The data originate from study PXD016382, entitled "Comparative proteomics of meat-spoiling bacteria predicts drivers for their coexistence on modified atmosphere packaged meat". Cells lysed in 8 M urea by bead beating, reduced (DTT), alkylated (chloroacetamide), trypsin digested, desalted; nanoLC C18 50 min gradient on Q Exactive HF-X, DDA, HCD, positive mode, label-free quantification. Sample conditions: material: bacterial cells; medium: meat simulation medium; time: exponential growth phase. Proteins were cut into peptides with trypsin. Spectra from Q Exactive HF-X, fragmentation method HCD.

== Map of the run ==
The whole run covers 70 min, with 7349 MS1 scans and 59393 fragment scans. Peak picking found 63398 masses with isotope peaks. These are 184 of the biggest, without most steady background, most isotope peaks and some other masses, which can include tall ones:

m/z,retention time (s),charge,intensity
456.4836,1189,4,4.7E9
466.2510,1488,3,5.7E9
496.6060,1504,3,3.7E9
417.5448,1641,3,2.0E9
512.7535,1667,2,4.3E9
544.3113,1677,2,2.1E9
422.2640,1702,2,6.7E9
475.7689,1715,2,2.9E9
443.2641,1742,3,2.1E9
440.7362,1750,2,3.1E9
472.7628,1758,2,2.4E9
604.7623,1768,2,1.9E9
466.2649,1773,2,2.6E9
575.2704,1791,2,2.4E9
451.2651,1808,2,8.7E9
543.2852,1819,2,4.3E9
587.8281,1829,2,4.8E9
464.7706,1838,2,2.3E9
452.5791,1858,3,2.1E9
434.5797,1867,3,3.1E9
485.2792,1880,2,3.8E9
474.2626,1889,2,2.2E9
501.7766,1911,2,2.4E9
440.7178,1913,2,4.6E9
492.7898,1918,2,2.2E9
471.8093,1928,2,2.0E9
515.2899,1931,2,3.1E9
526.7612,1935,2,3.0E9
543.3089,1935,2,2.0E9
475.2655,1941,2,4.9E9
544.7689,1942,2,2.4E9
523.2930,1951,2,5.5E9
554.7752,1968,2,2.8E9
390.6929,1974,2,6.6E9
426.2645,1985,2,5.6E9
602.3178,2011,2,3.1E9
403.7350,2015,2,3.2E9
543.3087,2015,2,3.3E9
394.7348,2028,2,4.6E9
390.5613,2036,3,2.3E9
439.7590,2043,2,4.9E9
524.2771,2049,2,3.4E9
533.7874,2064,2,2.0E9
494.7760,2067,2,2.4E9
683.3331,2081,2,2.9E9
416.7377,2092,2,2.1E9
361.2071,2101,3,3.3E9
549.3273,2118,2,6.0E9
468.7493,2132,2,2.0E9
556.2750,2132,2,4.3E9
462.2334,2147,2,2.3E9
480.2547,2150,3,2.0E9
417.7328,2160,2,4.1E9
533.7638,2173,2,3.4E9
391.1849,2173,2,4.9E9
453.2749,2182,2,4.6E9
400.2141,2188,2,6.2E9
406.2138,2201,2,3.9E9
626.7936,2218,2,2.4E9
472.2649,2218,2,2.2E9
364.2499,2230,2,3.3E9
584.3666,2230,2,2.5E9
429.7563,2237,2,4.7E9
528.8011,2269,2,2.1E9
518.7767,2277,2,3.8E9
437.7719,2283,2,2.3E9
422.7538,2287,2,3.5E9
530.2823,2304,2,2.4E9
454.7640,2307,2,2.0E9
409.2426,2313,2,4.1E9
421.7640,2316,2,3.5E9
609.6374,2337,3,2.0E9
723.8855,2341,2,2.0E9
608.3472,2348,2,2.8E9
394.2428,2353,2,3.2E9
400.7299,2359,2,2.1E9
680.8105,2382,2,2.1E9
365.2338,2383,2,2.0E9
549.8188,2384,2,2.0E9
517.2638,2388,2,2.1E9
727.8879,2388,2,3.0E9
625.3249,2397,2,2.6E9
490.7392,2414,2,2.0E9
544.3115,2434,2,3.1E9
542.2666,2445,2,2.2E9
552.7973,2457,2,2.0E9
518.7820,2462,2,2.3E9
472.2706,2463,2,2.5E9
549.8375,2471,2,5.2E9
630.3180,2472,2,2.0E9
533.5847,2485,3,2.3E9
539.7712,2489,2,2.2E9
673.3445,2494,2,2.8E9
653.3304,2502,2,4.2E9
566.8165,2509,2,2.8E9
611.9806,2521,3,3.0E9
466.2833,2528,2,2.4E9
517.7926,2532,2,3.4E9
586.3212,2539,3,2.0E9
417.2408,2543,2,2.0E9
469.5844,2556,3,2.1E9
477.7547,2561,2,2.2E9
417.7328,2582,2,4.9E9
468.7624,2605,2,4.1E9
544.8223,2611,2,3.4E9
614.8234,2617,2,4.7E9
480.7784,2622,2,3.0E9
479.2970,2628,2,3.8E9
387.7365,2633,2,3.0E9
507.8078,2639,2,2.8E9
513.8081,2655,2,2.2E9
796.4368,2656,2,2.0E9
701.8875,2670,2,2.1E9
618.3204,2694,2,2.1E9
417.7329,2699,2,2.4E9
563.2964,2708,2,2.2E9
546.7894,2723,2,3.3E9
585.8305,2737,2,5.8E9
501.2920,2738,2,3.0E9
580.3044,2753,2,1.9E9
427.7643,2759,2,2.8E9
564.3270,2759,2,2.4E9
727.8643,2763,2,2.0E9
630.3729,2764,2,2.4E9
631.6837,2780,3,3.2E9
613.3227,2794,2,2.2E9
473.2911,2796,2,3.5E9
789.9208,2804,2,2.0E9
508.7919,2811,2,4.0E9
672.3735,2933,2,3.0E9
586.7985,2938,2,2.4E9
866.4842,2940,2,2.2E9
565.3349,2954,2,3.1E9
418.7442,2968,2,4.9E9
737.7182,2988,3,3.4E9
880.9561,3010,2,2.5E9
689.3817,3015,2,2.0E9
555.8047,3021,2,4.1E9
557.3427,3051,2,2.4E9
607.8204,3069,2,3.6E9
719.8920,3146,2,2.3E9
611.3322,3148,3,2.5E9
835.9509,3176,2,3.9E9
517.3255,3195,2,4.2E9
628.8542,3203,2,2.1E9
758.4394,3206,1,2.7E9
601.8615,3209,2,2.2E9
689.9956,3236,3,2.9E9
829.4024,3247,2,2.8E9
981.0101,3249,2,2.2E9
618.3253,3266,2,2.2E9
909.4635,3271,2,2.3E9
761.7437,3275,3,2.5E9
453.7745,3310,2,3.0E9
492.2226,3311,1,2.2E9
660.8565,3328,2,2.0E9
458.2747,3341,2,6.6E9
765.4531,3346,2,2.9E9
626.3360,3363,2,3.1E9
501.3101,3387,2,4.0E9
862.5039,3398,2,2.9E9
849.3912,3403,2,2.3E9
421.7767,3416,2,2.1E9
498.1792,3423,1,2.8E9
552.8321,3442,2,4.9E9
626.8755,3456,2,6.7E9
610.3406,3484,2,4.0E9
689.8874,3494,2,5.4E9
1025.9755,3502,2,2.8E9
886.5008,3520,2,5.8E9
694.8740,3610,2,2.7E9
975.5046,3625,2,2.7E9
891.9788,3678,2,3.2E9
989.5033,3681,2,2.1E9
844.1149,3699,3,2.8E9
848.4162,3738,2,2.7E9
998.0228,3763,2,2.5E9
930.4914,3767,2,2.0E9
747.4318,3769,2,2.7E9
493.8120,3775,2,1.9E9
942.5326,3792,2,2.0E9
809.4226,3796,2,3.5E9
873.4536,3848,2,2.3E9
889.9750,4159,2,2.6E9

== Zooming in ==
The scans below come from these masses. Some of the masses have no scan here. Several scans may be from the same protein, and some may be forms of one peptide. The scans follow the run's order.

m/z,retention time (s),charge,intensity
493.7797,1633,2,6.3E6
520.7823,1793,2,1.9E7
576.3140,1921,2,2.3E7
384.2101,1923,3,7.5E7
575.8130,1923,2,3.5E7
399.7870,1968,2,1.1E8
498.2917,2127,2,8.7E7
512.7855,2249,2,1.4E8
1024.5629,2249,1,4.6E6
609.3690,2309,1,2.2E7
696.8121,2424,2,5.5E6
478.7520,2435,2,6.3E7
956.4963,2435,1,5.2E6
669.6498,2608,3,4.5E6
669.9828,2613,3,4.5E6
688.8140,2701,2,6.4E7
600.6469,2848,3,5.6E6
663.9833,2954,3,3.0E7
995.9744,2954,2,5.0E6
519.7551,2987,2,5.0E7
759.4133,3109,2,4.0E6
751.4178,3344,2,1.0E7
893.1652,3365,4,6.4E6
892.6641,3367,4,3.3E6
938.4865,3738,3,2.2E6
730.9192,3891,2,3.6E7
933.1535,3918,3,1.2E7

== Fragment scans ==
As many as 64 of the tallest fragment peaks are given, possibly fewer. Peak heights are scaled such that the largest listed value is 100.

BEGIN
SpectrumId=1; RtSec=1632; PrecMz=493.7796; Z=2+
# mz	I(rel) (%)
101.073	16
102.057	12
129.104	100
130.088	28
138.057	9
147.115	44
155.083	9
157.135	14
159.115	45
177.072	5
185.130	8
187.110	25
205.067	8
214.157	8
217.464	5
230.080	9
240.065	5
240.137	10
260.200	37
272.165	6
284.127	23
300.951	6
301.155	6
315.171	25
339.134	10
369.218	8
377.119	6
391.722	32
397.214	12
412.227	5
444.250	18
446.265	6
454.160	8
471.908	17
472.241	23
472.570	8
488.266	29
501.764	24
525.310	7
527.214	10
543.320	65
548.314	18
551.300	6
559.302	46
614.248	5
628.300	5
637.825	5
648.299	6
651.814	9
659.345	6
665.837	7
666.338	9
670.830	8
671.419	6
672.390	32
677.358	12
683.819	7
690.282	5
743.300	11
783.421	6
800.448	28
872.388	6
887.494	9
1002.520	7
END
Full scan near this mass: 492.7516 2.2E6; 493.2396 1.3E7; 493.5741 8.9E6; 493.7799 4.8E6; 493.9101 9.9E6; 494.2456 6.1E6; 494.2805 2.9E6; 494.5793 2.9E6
Sequence: SVQIAGQQR [99%]
Protein: Zn-dependent hydrolase, RNA-metabolising, CPSF 100 kDa analog (C122C_1858, A0ABP2B2D8)
Peak annotations:
* 101.073 = Imm-Q
* 159.115 = a2
* 187.110 = b2
* 315.171 = b3
* 488.266 = y4
* 559.302 = y5
* 672.390 = y6
* 783.421 = y7-NH3
* 800.448 = y7

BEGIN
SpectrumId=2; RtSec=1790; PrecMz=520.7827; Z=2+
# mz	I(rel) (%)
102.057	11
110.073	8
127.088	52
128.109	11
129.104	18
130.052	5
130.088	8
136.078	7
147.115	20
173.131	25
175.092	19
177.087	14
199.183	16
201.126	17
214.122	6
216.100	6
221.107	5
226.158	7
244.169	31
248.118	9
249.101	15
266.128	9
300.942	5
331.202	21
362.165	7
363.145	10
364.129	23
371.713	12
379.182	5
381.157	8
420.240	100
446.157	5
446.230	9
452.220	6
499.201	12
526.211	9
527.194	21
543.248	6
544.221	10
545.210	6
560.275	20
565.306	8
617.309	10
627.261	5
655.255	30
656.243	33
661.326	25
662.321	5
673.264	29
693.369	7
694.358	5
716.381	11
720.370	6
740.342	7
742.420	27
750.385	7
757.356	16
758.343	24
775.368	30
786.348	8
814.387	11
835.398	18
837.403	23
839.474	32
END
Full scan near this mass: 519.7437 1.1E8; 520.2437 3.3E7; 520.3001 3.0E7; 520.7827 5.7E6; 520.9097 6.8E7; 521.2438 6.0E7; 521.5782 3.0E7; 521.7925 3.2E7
Sequence: IIM[+15.9949]QYTGAK [90%]
Protein: Alanine racemase (C122C_0538, A0ABM9V1F0)
Peak annotations:
* 130.088 = y1-NH3
* 136.078 = Imm-Y
* 147.115 = y1
* 199.183 = a2
* 201.126 = y2-NH3
* 814.387 = y7

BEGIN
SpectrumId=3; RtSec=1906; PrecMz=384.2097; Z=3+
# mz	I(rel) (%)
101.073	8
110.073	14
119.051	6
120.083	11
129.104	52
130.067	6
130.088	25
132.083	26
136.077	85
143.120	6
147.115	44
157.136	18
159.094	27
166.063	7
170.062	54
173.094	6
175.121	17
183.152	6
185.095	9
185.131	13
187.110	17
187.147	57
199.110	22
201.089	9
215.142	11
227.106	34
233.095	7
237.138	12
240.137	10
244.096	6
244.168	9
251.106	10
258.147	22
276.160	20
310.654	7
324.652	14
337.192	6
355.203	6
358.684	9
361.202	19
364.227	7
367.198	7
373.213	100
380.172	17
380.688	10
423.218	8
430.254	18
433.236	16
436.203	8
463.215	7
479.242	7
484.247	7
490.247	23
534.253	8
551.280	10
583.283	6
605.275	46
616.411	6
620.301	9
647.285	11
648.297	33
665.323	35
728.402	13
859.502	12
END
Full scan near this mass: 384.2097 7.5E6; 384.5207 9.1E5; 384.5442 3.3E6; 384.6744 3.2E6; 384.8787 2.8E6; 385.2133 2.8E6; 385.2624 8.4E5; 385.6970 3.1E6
Sequence: WVHGANIPEK [99%]
Protein: Alanine racemase (C122C_0538, A0ABM9V1F0)
Peak annotations:
* 110.073 = Imm-H
* 129.104 = y1-H2O
* 130.067 = y2-NH3++
* 130.088 = y1-NH3
* 147.115 = y1
* 159.094 = Imm-W
* 187.110 = y3++
* 258.147 = y2-H2O
* 276.160 = y2
* 324.652 = b6-NH3++
* 355.203 = y3-H2O
* 373.213 = y3
* 380.172 = int. HGAN
* 423.218 = b3
* 433.236 = y8++
* 551.280 = b5
* 648.297 = b6-NH3
* 665.323 = b6
* 728.402 = y7

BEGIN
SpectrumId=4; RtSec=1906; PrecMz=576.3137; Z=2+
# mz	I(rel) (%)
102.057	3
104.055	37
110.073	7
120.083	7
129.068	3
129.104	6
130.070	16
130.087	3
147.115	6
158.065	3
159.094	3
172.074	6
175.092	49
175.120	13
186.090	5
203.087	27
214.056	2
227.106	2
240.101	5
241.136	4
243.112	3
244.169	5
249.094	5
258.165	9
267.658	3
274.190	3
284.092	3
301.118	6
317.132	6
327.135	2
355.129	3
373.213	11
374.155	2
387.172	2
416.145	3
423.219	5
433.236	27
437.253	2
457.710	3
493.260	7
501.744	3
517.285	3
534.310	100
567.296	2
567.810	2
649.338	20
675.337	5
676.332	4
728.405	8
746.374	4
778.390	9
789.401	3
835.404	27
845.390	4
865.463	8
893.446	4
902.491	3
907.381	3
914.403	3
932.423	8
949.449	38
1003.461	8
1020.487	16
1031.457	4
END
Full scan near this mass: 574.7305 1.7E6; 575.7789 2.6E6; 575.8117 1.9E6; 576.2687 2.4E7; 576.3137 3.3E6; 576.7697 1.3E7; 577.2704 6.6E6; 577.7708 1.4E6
Sequence: WVHGANIPEK selected as M+1 [40%]
Protein: Alanine racemase (C122C_0538, A0ABM9V1F0), if the peptide is right
Peak annotations:
* 102.057 = Imm-E
* 110.073 = Imm-H
* 129.104 = y1-H2O
* 130.087 = y1-NH3
* 147.115 = y1
* 159.094 = Imm-W
* 258.165 = a2
* 373.213 = y3
* 423.219 = b3
* 433.236 = y8++
* 567.296 = prec-NH3++
* 728.405 = y7
* 865.463 = y8

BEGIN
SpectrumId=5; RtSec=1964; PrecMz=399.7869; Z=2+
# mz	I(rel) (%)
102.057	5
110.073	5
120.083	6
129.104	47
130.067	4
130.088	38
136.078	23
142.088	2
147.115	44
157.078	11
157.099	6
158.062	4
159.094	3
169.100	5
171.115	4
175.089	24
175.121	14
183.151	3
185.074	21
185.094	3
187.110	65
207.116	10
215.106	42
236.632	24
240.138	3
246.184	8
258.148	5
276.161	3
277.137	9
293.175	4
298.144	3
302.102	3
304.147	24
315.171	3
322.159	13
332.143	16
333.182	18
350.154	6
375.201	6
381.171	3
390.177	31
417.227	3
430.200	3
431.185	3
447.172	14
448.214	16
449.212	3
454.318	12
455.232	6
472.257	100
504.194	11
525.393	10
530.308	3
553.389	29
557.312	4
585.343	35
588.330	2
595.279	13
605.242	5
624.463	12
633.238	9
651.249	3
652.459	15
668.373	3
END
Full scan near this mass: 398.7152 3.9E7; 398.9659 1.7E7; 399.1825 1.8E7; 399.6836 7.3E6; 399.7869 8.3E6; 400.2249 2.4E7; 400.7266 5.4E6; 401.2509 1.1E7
Sequence: unassigned

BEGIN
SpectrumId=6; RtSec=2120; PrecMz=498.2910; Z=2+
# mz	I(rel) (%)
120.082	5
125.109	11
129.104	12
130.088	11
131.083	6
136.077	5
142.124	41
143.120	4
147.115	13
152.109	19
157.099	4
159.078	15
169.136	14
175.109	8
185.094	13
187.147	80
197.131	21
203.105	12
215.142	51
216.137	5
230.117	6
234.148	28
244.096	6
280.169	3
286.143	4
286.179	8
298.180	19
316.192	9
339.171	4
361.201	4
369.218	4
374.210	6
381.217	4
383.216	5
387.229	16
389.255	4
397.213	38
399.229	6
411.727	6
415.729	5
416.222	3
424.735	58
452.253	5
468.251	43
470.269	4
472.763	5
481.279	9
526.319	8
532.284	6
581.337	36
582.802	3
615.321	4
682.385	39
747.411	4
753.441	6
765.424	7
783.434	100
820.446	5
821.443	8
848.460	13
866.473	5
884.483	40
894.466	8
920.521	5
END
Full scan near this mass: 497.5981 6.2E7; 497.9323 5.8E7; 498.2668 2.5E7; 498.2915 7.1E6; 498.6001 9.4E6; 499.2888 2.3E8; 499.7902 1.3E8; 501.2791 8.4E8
Sequence: EINIHTIR [30%]
Protein: Alanine racemase (C122C_0538, A0ABM9V1F0), if the peptide is right
Peak annotations:
* 215.142 = a2
* 339.171 = b3-H2O
* 389.255 = y3
* 452.253 = b4-H2O
* 470.269 = b4
* 526.319 = y4
* 753.441 = y6
* 821.443 = b7
Probably mixed in: LTTTIAYSK/2 at m/z 499.29, with y1 147.115, y2 234.148, b3 316.192, y3 397.213, y4 468.251, y5 581.337, y6 682.385, y7 783.434, y8 884.483

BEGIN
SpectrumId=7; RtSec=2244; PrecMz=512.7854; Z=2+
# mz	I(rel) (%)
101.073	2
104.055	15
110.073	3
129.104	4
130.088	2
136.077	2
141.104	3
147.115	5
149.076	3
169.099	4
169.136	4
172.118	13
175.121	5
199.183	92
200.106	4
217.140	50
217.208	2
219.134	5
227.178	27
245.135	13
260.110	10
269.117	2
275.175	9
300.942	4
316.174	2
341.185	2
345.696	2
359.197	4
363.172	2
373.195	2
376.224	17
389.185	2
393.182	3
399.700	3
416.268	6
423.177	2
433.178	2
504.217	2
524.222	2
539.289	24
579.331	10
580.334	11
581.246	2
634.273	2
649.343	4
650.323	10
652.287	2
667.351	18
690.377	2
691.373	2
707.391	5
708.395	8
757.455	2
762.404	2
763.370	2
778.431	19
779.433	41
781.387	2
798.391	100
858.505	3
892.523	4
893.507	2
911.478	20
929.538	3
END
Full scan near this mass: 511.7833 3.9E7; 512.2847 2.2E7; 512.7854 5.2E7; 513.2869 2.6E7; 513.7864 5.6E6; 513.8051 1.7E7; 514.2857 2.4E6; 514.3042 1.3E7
Sequence: IIMQYTGAK [99%]
Protein: Alanine racemase (C122C_0538, A0ABM9V1F0)
Peak annotations:
* 101.073 = Imm-Q
* 104.055 = Imm-M
* 129.104 = y1-H2O
* 130.088 = y1-NH3
* 136.077 = Imm-Y
* 147.115 = y1
* 199.183 = a2
* 227.178 = b2
* 260.110 = int. MQ
* 275.175 = y3
* 359.197 = y4-NH3
* 373.195 = int. IMQ
* 376.224 = y4
* 393.182 = int. QYT
* 399.700 = y7++
* 423.177 = int. MQY
* 524.222 = int. MQYT
* 539.289 = y5
* 649.343 = b5
* 650.323 = y6-NH3
* 667.351 = y6
* 798.391 = y7
* 911.478 = y8
Probably mixed in: MIAQYAVAR/2 at m/z 511.78, with y1 175.121, b2 245.135, b3 316.174, y4 416.268, y5 579.331, y6 707.391, y7 778.431

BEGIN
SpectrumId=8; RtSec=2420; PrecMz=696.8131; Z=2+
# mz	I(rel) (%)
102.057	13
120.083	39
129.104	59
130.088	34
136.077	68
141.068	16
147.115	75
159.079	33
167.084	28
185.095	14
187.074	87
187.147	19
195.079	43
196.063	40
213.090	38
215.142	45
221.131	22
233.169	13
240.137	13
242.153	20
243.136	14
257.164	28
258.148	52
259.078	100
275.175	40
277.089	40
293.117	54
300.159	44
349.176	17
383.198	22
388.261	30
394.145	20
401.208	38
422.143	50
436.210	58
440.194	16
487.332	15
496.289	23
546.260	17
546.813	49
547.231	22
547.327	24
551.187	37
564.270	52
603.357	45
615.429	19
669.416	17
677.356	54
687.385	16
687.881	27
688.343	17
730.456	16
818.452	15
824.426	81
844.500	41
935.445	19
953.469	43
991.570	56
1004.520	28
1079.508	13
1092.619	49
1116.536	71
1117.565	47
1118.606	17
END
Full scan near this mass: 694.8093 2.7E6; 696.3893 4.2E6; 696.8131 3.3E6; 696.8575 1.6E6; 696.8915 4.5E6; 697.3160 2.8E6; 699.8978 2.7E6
Sequence: EM[+15.9949]YEFIQSSDK [99%]
Protein: Alanine racemase (C122C_0538, A0ABM9V1F0)
Peak annotations:
* 102.057 = a1
* 120.083 = Imm-F
* 129.104 = y1-H2O
* 130.088 = y1-NH3
* 136.077 = Imm-Y
* 147.115 = y1
* 213.090 = b2-CH4SO
* 259.078 = b2-H2O
* 277.089 = b2
* 349.176 = y3
* 422.143 = b3-H2O
* 436.210 = y4
* 546.260 = y5-H2O
* 551.187 = b4-H2O
* 564.270 = y5
* 677.356 = y6
* 824.426 = y7
* 953.469 = y8
* 1116.536 = y9
Probably mixed in: GELTFNDKVIQK/2 at m/z 696.39, with b2 187.074, y2 275.175, b3 300.159, y3 388.261, b4 401.208, y4 487.332, y5 615.429, y6 730.456, y7 844.500, y8 991.570, b9 1004.520, y9 1092.619

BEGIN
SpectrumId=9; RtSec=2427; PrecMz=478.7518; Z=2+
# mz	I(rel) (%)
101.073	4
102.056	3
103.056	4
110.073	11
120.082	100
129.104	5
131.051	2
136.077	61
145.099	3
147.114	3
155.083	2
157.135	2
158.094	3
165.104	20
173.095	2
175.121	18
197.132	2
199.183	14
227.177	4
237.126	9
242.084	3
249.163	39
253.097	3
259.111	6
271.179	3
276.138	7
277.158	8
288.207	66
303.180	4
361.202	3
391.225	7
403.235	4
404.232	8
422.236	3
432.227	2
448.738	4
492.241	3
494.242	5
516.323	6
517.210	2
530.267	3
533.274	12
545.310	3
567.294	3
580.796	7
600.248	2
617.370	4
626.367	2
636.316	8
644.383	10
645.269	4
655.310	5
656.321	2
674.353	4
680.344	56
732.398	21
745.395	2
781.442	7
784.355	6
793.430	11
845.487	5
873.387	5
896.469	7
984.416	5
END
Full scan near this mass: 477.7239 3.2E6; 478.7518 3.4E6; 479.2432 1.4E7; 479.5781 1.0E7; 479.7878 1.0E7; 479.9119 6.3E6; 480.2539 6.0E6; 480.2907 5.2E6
Sequence: YLFEQTR [98%]
Protein: Zn-dependent hydrolase, RNA-metabolising, CPSF 100 kDa analog (C122C_1858, A0ABP2B2D8)
Peak annotations:
* 101.073 = Imm-Q
* 102.056 = Imm-E
* 120.082 = Imm-F
* 136.077 = Imm-Y
* 158.094 = y1-NH3
* 175.121 = y1
* 249.163 = a2
* 277.158 = b2
* 404.232 = y3
* 533.274 = y4
* 680.344 = y5
* 793.430 = y6

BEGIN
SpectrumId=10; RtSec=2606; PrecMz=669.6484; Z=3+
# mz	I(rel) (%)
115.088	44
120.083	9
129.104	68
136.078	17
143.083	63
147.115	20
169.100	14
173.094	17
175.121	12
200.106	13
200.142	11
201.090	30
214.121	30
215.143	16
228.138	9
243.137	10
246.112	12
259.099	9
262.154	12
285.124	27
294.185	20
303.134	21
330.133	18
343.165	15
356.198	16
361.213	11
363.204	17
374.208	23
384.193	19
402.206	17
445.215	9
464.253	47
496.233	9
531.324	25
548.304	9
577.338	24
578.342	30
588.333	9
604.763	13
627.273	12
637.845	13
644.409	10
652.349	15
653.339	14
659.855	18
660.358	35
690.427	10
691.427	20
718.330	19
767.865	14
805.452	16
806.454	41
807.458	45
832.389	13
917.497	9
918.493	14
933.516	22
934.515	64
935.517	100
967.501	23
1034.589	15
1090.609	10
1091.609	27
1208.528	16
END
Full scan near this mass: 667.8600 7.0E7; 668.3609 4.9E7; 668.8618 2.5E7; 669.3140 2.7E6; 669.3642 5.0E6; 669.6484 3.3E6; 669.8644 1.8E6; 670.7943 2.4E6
Sequence: AAAEEVNISEDHIMMAM[+15.9949]K selected as M+1 [55%]; alternatively AAAEEVNISEDHIMM[+15.9949]AMK selected as M+1 [45%]
These differ only in where the modification sits.
Protein: Zn-dependent hydrolase, RNA-metabolising, CPSF 100 kDa analog (C122C_1858, A0ABP2B2D8)
Peak annotations (first sequence):
* 115.088 = a2
* 129.104 = y1-H2O
* 143.083 = b2
* 147.115 = y1
* 214.121 = b3
* 343.165 = b4
* 496.233 = y4
* 604.763 = y10++
* 627.273 = y5
* 718.330 = y12++
* 767.865 = y13++
* 832.389 = y14++
* 1208.528 = y10

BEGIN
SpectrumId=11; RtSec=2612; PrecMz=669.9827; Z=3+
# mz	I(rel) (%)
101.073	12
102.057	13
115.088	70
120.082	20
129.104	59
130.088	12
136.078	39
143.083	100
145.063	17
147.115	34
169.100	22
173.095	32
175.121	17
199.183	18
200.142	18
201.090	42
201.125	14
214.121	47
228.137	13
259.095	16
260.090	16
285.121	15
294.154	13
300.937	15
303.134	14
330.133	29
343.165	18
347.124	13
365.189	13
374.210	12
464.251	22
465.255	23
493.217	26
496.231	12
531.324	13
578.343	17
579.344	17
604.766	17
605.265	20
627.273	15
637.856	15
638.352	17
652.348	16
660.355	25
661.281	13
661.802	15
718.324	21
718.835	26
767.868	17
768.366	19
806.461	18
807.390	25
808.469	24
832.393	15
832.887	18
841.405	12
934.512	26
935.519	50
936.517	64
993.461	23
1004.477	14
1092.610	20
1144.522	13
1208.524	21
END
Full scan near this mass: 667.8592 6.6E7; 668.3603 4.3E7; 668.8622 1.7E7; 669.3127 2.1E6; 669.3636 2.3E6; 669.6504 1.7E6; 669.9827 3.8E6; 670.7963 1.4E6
Sequence: AAAEEVNISEDHIMMAM[+15.9949]K selected as M+2 [98%]
Protein: Zn-dependent hydrolase, RNA-metabolising, CPSF 100 kDa analog (C122C_1858, A0ABP2B2D8)
Peak annotations:
* 102.057 = Imm-E
* 115.088 = a2
* 129.104 = y1-H2O
* 130.088 = y1-NH3
* 143.083 = b2
* 147.115 = y1
* 214.121 = b3
* 294.154 = y2
* 330.133 = int. AEE
* 343.165 = b4
* 365.189 = y3
* 496.231 = y4
* 604.766 = y10++
* 605.265 = y10++ isotope
* 627.273 = y5
* 718.324 = y12++
* 767.868 = y13++
* 768.366 = y13++ isotope
* 832.393 = y14++
* 832.887 = y14++ isotope
* 1144.522 = y10-CH4SO
* 1208.524 = y10

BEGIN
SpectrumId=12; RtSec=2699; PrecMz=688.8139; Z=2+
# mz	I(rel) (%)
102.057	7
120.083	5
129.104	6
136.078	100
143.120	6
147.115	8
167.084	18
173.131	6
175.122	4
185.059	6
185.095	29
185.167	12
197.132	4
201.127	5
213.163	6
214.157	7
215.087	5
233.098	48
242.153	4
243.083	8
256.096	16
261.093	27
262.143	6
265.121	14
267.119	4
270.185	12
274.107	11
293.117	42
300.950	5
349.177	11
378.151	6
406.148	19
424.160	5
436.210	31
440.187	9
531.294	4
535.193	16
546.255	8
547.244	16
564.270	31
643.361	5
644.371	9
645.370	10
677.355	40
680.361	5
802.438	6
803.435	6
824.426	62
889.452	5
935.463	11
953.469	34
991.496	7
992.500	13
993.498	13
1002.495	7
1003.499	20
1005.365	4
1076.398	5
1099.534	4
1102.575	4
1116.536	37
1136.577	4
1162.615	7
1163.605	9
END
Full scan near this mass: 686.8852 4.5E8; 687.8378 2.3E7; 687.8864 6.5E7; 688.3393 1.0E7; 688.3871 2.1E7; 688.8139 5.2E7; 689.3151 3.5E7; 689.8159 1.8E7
Relative to scan 8, the neutral mass is about 16.00 Da lighter. The peaks in common include scan 8's y1, y3, y4, y5, y6, y7, y8 and y9. Moved by the same mass: scan 8's b2 to 261.093.
Sequence: EMYEFIQSSDK [99%]
Protein: Alanine racemase (C122C_0538, A0ABM9V1F0)
Peak annotations:
* 102.057 = a1
* 120.083 = Imm-F
* 129.104 = y1-H2O
* 136.078 = Imm-Y
* 147.115 = y1
* 214.157 = int. IQ-CO
* 233.098 = a2
* 242.153 = int. IQ
* 243.083 = b2-H2O
* 261.093 = b2
* 262.143 = y2
* 265.121 = int. YE-CO
* 293.117 = int. YE
* 349.177 = y3
* 406.148 = b3-H2O
* 424.160 = b3
* 436.210 = y4
* 440.187 = int. YEF
* 535.193 = b4-H2O
* 546.255 = y5-H2O
* 547.244 = y5-NH3
* 564.270 = y5
* 677.355 = y6
* 824.426 = y7
* 935.463 = y8-H2O
* 953.469 = y8
* 1116.536 = y9

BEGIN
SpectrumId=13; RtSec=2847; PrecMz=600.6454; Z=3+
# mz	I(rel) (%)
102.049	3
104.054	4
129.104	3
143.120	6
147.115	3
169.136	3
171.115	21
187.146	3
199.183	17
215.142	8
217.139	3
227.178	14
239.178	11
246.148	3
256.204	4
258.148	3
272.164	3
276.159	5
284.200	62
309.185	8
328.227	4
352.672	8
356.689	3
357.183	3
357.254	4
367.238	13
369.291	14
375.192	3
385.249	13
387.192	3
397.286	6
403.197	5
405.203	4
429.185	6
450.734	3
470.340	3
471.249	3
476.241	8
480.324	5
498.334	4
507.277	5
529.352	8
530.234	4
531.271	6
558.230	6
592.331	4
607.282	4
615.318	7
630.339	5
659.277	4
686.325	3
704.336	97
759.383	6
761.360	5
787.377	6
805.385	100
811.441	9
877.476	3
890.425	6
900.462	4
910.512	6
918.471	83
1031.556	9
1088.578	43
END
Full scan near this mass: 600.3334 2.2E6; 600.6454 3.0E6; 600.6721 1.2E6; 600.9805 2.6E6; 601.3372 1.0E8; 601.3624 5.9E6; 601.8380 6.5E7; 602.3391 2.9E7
Sequence: RPMVMPVVMEVNQNR [90%]
Protein: Zn-dependent hydrolase, RNA-metabolising, CPSF 100 kDa analog (C122C_1858, A0ABP2B2D8)
Peak annotations:
* 104.054 = Imm-M
* 356.689 = b6++
* 531.271 = y4
* 615.318 = b5
* 630.339 = y5
* 759.383 = y6
* 811.441 = b7
* 890.425 = y7
* 900.462 = prec++
* 910.512 = b8
Probably mixed in: IGIITPMAEEK/2 at m/z 601.34, with y1 147.115, b2 171.115, y2 276.159, b3 284.200, b4 397.286, y3 405.203, y4 476.241, b5 498.334, y5 607.282, y6 704.336, y7 805.385, y8 918.471, y9 1031.556, y10 1088.578

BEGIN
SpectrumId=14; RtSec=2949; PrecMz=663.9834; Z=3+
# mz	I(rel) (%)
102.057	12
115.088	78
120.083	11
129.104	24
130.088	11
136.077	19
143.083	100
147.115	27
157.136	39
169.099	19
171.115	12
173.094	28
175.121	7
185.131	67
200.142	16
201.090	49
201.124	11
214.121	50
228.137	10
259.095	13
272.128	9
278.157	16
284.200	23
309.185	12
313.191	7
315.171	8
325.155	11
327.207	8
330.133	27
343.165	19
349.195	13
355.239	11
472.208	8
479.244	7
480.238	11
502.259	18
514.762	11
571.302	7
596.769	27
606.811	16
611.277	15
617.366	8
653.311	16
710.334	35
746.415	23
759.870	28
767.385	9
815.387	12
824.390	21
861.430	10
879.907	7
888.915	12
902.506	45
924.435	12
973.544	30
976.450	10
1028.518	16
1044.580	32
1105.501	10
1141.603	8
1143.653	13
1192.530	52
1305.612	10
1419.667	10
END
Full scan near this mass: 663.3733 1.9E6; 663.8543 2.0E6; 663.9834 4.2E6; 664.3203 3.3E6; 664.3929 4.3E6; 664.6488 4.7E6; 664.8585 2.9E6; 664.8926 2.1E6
Sequence: AAAEEVNISEDHIMMAMK [99%]
Protein: Zn-dependent hydrolase, RNA-metabolising, CPSF 100 kDa analog (C122C_1858, A0ABP2B2D8)
Peak annotations:
* 102.057 = Imm-E
* 115.088 = a2
* 129.104 = y1-H2O
* 130.088 = y1-NH3
* 143.083 = b2
* 147.115 = y1
* 173.094 = int. AE-CO
* 200.142 = int. NI-CO
* 201.090 = int. AE
* 201.124 = int. IS
* 214.121 = b3
* 228.137 = int. NI
* 259.095 = int. EE
* 272.128 = int. AAE
* 278.157 = y2
* 315.171 = a4
* 325.155 = b4-H2O
* 327.207 = int. VNI
* 330.133 = int. AEE
* 343.165 = b4
* 349.195 = y3
* 472.208 = b5
* 480.238 = y4
* 596.769 = y10++
* 611.277 = y5
* 653.311 = y11++
* 710.334 = y12++
* 759.870 = y13++
* 815.387 = y14-H2O++
* 824.390 = y14++
* 861.430 = y7
* 879.907 = y15-H2O++
* 888.915 = y15++
* 924.435 = y16++
* 976.450 = y8
* 1105.501 = y9
* 1192.530 = y10
* 1305.612 = y11
* 1419.667 = y12
Probably mixed in: AIVAAGVEEVTIR/2 at m/z 664.39, with y1 175.121, b2 185.131, b3 284.200, b4 355.239, y5 617.366, y6 746.415, y8 902.506, y9 973.544, y10 1044.580, y11 1143.653

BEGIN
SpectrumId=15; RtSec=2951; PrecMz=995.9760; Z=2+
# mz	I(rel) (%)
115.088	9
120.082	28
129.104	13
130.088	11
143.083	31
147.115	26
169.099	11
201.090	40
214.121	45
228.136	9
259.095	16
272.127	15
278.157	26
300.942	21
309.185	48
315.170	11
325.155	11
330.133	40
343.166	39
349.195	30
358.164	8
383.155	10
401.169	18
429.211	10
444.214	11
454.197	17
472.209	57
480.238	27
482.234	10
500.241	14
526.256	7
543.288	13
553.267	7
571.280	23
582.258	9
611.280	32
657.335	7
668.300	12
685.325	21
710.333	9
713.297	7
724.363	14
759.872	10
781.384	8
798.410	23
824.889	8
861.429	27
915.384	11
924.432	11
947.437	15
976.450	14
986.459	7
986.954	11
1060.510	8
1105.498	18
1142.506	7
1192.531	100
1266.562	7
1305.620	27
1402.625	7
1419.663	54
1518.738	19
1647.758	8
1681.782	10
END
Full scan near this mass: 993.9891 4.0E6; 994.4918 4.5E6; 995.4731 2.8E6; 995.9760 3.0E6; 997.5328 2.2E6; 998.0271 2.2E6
Sequence: AAAEEVNISEDHIMMAMK selected as M+1 [99%]
Protein: Zn-dependent hydrolase, RNA-metabolising, CPSF 100 kDa analog (C122C_1858, A0ABP2B2D8)
Peak annotations:
* 115.088 = a2
* 129.104 = y1-H2O
* 130.088 = y1-NH3
* 143.083 = b2
* 147.115 = y1
* 201.090 = int. AE
* 214.121 = b3
* 228.136 = int. NI
* 259.095 = int. EE
* 272.127 = int. AAE
* 278.157 = y2
* 315.170 = a4
* 325.155 = b4-H2O
* 330.133 = int. AEE
* 343.166 = b4
* 349.195 = y3
* 358.164 = int. EEV
* 401.169 = int. AAEE
* 444.214 = a5
* 454.197 = b5-H2O
* 472.209 = b5
* 480.238 = y4
* 543.288 = a6
* 553.267 = b6-H2O
* 571.280 = b6
* 611.280 = y5
* 668.300 = b7-NH3
* 685.325 = b7
* 710.333 = y12++
* 724.363 = y6
* 759.872 = y13++
* 781.384 = b8-NH3
* 798.410 = b8
* 861.429 = y7
* 924.432 = y16++
* 976.450 = y8
* 986.459 = prec-H2O++
* 986.954 = prec-NH3++
* 1105.498 = y9
* 1192.531 = y10
* 1305.620 = y11
* 1402.625 = y12-NH3
* 1419.663 = y12
* 1518.738 = y13

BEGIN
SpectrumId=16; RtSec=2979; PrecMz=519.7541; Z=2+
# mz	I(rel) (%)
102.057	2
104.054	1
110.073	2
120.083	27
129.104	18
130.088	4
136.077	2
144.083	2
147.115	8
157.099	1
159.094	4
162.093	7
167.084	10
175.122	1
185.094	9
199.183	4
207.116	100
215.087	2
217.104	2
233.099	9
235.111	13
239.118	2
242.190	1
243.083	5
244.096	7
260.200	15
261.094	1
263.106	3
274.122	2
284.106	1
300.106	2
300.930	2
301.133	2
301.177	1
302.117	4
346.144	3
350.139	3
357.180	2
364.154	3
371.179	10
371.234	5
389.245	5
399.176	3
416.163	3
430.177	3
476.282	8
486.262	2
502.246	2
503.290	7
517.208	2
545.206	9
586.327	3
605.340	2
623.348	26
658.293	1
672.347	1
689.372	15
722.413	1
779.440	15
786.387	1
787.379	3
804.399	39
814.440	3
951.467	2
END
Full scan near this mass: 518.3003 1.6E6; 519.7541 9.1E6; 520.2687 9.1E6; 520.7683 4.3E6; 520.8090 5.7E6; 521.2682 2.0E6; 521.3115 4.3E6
Sequence: SFDWNELK [99%]
Protein: Zn-dependent hydrolase, RNA-metabolising, CPSF 100 kDa analog (C122C_1858, A0ABP2B2D8)
Peak annotations:
* 102.057 = Imm-E
* 120.083 = Imm-F
* 129.104 = y1-H2O
* 130.088 = y1-NH3
* 147.115 = y1
* 159.094 = Imm-W
* 207.116 = a2
* 235.111 = b2
* 242.190 = y2-H2O
* 244.096 = int. NE
* 260.200 = y2
* 263.106 = int. FD
* 274.122 = int. DW-CO
* 301.133 = int. WN
* 302.117 = int. DW
* 350.139 = b3
* 357.180 = int. NEL
* 371.234 = y3-H2O
* 389.245 = y3
* 416.163 = int. DWN
* 430.177 = int. WNE
* 486.262 = y4-NH3
* 503.290 = y4
* 545.206 = int. DWNE
* 672.347 = y5-NH3
* 689.372 = y5
* 786.387 = y6-H2O
* 787.379 = y6-NH3
* 804.399 = y6
* 951.467 = y7

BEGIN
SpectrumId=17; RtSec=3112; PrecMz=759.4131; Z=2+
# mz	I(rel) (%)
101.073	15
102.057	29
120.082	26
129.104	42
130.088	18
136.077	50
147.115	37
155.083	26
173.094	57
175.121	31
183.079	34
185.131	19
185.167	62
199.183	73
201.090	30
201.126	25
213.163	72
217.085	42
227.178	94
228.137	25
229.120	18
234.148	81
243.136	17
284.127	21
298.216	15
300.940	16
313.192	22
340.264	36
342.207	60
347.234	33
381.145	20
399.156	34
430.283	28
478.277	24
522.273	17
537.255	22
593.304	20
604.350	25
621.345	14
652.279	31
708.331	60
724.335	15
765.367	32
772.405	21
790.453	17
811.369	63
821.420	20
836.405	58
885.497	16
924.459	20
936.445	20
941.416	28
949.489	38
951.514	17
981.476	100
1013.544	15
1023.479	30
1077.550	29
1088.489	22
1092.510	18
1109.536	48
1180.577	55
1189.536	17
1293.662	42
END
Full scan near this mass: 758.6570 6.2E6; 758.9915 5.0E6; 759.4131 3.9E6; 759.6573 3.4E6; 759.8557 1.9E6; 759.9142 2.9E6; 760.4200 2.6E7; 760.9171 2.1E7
Sequence: VLEVQLAIDTGM[+15.9949]GR [99%]
Protein: Alanine racemase (C122C_0538, A0ABM9V1F0)
Peak annotations:
* 101.073 = Imm-Q
* 102.057 = Imm-E
* 175.121 = y1
* 185.167 = a2
* 213.163 = b2
* 298.216 = int. LAI
* 313.192 = int. QLA
* 342.207 = b3
* 537.255 = y5
* 652.279 = y6
* 765.367 = y7
* 772.405 = y8-CH4SO
* 836.405 = y8
* 949.489 = y9
* 1013.544 = y10-CH4SO
* 1077.550 = y10

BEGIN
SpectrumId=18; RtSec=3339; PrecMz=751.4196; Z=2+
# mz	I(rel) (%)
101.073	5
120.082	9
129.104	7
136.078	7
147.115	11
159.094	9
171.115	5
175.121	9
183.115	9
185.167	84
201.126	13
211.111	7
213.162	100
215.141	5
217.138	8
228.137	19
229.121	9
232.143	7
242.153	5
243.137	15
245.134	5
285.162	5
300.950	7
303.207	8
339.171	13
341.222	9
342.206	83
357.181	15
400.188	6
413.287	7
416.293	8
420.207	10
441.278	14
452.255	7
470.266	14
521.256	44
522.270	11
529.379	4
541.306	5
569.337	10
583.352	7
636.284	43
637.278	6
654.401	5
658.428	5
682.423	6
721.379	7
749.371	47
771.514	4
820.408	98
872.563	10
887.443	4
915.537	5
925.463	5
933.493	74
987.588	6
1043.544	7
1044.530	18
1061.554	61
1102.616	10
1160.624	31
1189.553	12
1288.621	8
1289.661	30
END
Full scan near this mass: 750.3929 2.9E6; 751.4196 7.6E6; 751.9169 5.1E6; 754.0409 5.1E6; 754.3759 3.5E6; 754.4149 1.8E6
Compared with scan 17, this peptide measures about 15.99 Da lighter. The peaks in common include scan 17's b2, b3 and y1. Shifted by that mass: scan 17's y5 to 521.256, y6 to 636.284, y7 to 749.371, y8 to 820.408, y9 to 933.493.
Sequence: VLEVQLAIDTGMGR [99%]
Protein: Alanine racemase (C122C_0538, A0ABM9V1F0)
Peak annotations:
* 101.073 = Imm-Q
* 175.121 = y1
* 185.167 = a2
* 201.126 = int. EV-CO
* 211.111 = int. EV-H2O
* 213.162 = b2
* 215.141 = int. LE-CO
* 228.137 = int. VQ
* 229.121 = int. EV
* 232.143 = y2
* 242.153 = int. QL
* 243.137 = int. LE
* 339.171 = int. EVQ-H2O
* 341.222 = int. VQL
* 342.206 = b3
* 357.181 = int. EVQ
* 420.207 = y4
* 441.278 = b4
* 470.266 = int. LEVQ
* 521.256 = y5
* 522.270 = y10-H2O++
* 569.337 = b5
* 636.284 = y6
* 682.423 = b6
* 749.371 = y7
* 820.408 = y8
* 933.493 = y9
* 1043.544 = y10-H2O
* 1044.530 = y10-NH3
* 1061.554 = y10
* 1160.624 = y11
* 1289.661 = y12

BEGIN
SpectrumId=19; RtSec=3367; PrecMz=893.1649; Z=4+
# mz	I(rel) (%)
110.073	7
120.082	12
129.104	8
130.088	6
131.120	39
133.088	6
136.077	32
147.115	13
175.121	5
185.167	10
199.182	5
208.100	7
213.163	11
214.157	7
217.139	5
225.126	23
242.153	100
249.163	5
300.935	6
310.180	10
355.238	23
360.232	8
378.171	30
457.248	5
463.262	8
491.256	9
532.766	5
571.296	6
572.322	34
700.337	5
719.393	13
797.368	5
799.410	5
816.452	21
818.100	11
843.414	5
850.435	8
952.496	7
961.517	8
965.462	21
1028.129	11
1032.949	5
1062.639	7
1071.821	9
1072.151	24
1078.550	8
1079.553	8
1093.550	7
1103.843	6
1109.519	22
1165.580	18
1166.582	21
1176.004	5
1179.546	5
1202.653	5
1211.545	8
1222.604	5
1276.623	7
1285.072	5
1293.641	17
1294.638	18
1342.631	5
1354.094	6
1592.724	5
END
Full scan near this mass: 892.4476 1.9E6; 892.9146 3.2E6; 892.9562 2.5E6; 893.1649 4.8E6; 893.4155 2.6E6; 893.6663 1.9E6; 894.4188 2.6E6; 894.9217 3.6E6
Sequence: LQLMGAFTHFATADDNNQSYYDHQVENFYK selected as M+2 [85%]; alternatively LQLMGAFTHFATADDN[+0.9840]NQSYYDHQVENFYK selected as M+1 [5%]; alternatively LQLMGAFTHFATADDNN[+0.9840]QSYYDHQVENFYK selected as M+1 [5%]
The extra dalton could be deamidation or an isotope peak.
Protein: Alanine racemase (C122C_0538, A0ABM9V1F0)
Peak annotations (first sequence):
* 110.073 = Imm-H
* 120.082 = Imm-F
* 129.104 = y1-H2O
* 130.088 = y1-NH3
* 136.077 = Imm-Y
* 147.115 = y1
* 214.157 = a2
* 225.126 = b2-NH3
* 242.153 = b2
* 310.180 = y2
* 355.238 = b3
* 457.248 = y3
* 491.256 = b9-H2O++
* 532.766 = y8++
* 571.296 = y4
* 700.337 = y5
* 799.410 = y6
* 1028.129 = y26+++
* 1071.821 = y27+++
* 1072.151 = y27+++ isotope
* 1176.004 = y19++
* 1179.546 = y9
* 1211.545 = y20++
* 1285.072 = y21++
* 1342.631 = y10
* 1592.724 = y12

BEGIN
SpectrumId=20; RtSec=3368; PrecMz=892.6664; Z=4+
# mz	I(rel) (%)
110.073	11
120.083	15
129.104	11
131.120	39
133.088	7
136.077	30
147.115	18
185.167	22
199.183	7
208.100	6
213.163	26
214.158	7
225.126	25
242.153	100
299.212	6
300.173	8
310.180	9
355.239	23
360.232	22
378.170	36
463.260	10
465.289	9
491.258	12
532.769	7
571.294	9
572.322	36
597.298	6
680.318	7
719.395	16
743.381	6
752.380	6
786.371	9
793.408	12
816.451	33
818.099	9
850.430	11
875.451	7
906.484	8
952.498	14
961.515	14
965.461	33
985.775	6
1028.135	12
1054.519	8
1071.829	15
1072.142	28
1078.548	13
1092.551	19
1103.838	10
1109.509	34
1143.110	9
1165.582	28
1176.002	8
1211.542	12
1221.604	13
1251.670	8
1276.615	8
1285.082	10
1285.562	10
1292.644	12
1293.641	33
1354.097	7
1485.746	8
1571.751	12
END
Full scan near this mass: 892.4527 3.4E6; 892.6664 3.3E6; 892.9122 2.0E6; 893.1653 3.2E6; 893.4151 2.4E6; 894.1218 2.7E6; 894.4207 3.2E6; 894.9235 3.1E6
Sequence: LQLMGAFTHFATADDNNQSYYDHQVENFYK [60%]
Protein: Alanine racemase (C122C_0538, A0ABM9V1F0), if the peptide is right
Peak annotations:
* 110.073 = Imm-H
* 120.083 = Imm-F
* 129.104 = y1-H2O
* 136.077 = Imm-Y
* 147.115 = y1
* 214.158 = a2
* 225.126 = b2-NH3
* 242.153 = b2
* 310.180 = y2
* 355.239 = b3
* 491.258 = b9-H2O++
* 532.769 = y8++
* 571.294 = y4
* 1028.135 = y26+++
* 1109.509 = y28+++
* 1176.002 = y19++
Probably mixed in: VDYIQSIDMFPQTAR/2 at m/z 892.45, with b3 378.170, y5 572.322, y6 719.395, y7 850.430, y8 965.461, y9 1078.548, y10 1165.582, y11 1293.641

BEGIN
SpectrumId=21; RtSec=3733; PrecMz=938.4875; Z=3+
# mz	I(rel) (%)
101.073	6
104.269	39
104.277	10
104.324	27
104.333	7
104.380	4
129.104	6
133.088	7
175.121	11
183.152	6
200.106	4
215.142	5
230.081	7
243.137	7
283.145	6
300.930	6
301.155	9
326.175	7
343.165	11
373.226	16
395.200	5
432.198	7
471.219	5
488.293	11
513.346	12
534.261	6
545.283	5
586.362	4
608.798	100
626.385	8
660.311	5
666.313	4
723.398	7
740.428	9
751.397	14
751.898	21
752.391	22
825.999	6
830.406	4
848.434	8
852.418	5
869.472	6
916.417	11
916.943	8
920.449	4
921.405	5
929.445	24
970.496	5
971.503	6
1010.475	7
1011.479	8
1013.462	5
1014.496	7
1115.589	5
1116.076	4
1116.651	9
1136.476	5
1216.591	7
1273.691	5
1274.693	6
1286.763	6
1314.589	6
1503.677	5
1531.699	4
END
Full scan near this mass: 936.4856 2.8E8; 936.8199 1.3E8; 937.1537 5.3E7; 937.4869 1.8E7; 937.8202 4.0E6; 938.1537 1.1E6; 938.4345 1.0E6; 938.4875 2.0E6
Sequence: NDLQIMINVLKPEYFM[+15.9949]PVQGEYR [90%]
Protein: Zn-dependent hydrolase, RNA-metabolising, CPSF 100 kDa analog (C122C_1858, A0ABP2B2D8)
Peak annotations:
* 101.073 = Imm-Q
* 175.121 = y1
* 230.081 = b2
* 343.165 = b3
* 471.219 = b4
* 830.406 = y13++
* 848.434 = y7
* 1531.699 = y12

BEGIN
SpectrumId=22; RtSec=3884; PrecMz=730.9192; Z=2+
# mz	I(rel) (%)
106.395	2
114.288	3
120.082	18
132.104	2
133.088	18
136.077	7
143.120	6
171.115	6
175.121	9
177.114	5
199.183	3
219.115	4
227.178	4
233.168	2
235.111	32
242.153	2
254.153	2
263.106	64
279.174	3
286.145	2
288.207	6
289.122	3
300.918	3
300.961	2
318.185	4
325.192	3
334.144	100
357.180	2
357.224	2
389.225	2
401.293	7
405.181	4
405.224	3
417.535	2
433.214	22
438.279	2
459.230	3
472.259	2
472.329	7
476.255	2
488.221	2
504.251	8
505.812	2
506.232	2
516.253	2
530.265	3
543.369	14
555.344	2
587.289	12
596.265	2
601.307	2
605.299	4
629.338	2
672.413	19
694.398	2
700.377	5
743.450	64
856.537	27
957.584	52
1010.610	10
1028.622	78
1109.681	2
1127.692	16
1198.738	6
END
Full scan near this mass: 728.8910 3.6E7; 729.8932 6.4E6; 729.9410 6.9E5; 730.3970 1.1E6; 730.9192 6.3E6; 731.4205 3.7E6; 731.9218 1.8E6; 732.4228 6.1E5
Sequence: DFAVATIAEAAILR [99%]
Protein: Alanine racemase (C122C_0538, A0ABM9V1F0)
Peak annotations:
* 120.082 = Imm-F
* 143.120 = int. AV-CO
* 171.115 = int. AV
* 175.121 = y1
* 199.183 = int. IL-CO
* 219.115 = int. FA
* 227.178 = int. IL
* 235.111 = a2
* 242.153 = int. AVA
* 263.106 = b2
* 288.207 = y2
* 318.185 = int. FAV
* 334.144 = b3
* 389.225 = int. FAVA
* 401.293 = y3
* 433.214 = b4
* 472.329 = y4
* 476.255 = a5
* 504.251 = b5
* 505.812 = y10-H2O++
* 543.369 = y5
* 555.344 = y11-H2O++
* 587.289 = b6-H2O
* 605.299 = b6
* 672.413 = y6
* 700.377 = b7-H2O
* 743.450 = y7
* 856.537 = y8
* 957.584 = y9
* 1010.610 = y10-H2O
* 1028.622 = y10
* 1109.681 = y11-H2O
* 1127.692 = y11
* 1198.738 = y12

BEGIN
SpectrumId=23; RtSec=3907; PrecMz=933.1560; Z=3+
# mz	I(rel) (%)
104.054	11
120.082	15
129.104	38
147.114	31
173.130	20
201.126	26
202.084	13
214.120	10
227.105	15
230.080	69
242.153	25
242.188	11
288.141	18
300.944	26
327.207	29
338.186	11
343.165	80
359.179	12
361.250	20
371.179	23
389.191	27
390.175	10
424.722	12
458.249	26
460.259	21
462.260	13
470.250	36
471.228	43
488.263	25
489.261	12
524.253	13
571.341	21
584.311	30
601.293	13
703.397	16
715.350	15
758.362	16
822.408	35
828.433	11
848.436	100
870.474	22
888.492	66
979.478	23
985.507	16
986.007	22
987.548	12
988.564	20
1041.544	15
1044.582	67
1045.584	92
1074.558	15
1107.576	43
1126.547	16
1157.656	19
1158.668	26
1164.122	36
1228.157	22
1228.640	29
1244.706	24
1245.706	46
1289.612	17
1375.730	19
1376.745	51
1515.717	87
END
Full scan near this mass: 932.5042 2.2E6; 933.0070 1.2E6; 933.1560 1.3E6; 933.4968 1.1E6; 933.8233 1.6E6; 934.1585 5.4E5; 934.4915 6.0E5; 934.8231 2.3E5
Against scan 21, the neutral mass is about 15.99 Da lighter. The peaks in common include scan 21's b2, b3, b4 and y7. Shifted by that mass, divided by the ion's charge: scan 21's y12 to 1515.717, y13++ to 822.408.
Sequence: NDLQIMINVLKPEYFMPVQGEYR [99%]
Protein: Zn-dependent hydrolase, RNA-metabolising, CPSF 100 kDa analog (C122C_1858, A0ABP2B2D8)
Peak annotations:
* 104.054 = Imm-M
* 120.082 = Imm-F
* 202.084 = a2
* 214.120 = int. NV
* 227.105 = int. PE
* 230.080 = b2
* 242.153 = int. LQ
* 242.188 = int. LK
* 327.207 = int. INV
* 338.186 = y2
* 343.165 = b3
* 359.179 = int. MIN
* 424.722 = y7++
* 458.249 = int. MINV
* 471.228 = b4
* 524.253 = y4
* 584.311 = b5
* 715.350 = b6
* 758.362 = y12++
* 822.408 = y13++
* 828.433 = b7
* 848.436 = y7
* 979.478 = y8
* 985.507 = y16++
* 986.007 = y16++ isotope
* 1041.544 = b9
* 1107.576 = y18++
* 1126.547 = y9
* 1164.122 = y19++
* 1289.612 = y10
* 1515.717 = y12
Probably mixed in: SIMGVMSLGVGQGADVTIK/2 at m/z 932.00, with y1 147.114, b2 201.126, y3 361.250, b4 389.191, b5 488.263, y9 888.492, y11 1044.582, y13 1244.706

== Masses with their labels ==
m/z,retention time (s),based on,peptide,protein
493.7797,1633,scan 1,SVQIAGQQR,"Zn-dependent hydrolase, RNA-metabolising, CPSF 100 kDa analog (A0ABP2B2D8)"
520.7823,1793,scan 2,IIM[+15.9949]QYTGAK,Alanine racemase (A0ABM9V1F0)
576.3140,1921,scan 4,WVHGANIPEK selected as M+1 (only a guess),"Alanine racemase (A0ABM9V1F0), if the peptide is right"
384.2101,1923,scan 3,WVHGANIPEK,Alanine racemase (A0ABM9V1F0)
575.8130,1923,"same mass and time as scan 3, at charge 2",WVHGANIPEK,Alanine racemase (A0ABM9V1F0)
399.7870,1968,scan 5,not assigned,-
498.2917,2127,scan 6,EINIHTIR (only a guess),"Alanine racemase (A0ABM9V1F0), if the peptide is right"
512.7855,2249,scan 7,IIMQYTGAK,Alanine racemase (A0ABM9V1F0)
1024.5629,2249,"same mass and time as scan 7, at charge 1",IIMQYTGAK,Alanine racemase (A0ABM9V1F0)
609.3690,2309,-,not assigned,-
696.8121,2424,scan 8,EM[+15.9949]YEFIQSSDK,Alanine racemase (A0ABM9V1F0)
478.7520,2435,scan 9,YLFEQTR,"Zn-dependent hydrolase, RNA-metabolising, CPSF 100 kDa analog (A0ABP2B2D8)"
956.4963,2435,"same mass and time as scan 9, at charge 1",YLFEQTR,"Zn-dependent hydrolase, RNA-metabolising, CPSF 100 kDa analog (A0ABP2B2D8)"
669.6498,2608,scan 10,AAAEEVNISEDHIMMAM[+15.9949]K selected as M+1 (site uncertain),"Zn-dependent hydrolase, RNA-metabolising, CPSF 100 kDa analog (A0ABP2B2D8)"
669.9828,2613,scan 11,AAAEEVNISEDHIMMAM[+15.9949]K selected as M+2,"Zn-dependent hydrolase, RNA-metabolising, CPSF 100 kDa analog (A0ABP2B2D8)"
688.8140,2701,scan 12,EMYEFIQSSDK,Alanine racemase (A0ABM9V1F0)
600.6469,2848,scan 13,RPMVMPVVMEVNQNR,"Zn-dependent hydrolase, RNA-metabolising, CPSF 100 kDa analog (A0ABP2B2D8)"
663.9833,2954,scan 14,AAAEEVNISEDHIMMAMK,"Zn-dependent hydrolase, RNA-metabolising, CPSF 100 kDa analog (A0ABP2B2D8)"
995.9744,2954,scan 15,AAAEEVNISEDHIMMAMK selected as M+1,"Zn-dependent hydrolase, RNA-metabolising, CPSF 100 kDa analog (A0ABP2B2D8)"
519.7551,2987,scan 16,SFDWNELK,"Zn-dependent hydrolase, RNA-metabolising, CPSF 100 kDa analog (A0ABP2B2D8)"
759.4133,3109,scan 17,VLEVQLAIDTGM[+15.9949]GR,Alanine racemase (A0ABM9V1F0)
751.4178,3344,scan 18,VLEVQLAIDTGMGR,Alanine racemase (A0ABM9V1F0)
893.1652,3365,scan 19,LQLMGAFTHFATADDNNQSYYDHQVENFYK selected as M+2,Alanine racemase (A0ABM9V1F0)
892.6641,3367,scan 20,LQLMGAFTHFATADDNNQSYYDHQVENFYK (uncertain),"Alanine racemase (A0ABM9V1F0), if the peptide is right"
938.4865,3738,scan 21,NDLQIMINVLKPEYFM[+15.9949]PVQGEYR,"Zn-dependent hydrolase, RNA-metabolising, CPSF 100 kDa analog (A0ABP2B2D8)"
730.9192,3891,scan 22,DFAVATIAEAAILR,Alanine racemase (A0ABM9V1F0)
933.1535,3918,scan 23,NDLQIMINVLKPEYFMPVQGEYR,"Zn-dependent hydrolase, RNA-metabolising, CPSF 100 kDa analog (A0ABP2B2D8)"

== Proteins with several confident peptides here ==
- Scans 1, 9, 10, 11, 13, 14, 15, 16, 21 and 23: 6 peptides of Zn-dependent hydrolase, RNA-metabolising, CPSF 100 kDa analog (C122C_1858, A0ABP2B2D8). These scans cover residues 372-394, 401-418, 521-528, 538-544, 546-560 and 567-575 of its 600 residues.
- Scans 2, 3, 7, 8, 12, 17, 18, 19 and 22: 6 peptides of Alanine racemase (C122C_0538, A0ABM9V1F0). These scans cover residues 29-37, 66-79, 130-143 and 154-204 of its 376 residues. Scans 4, 6 and 20 may belong here too.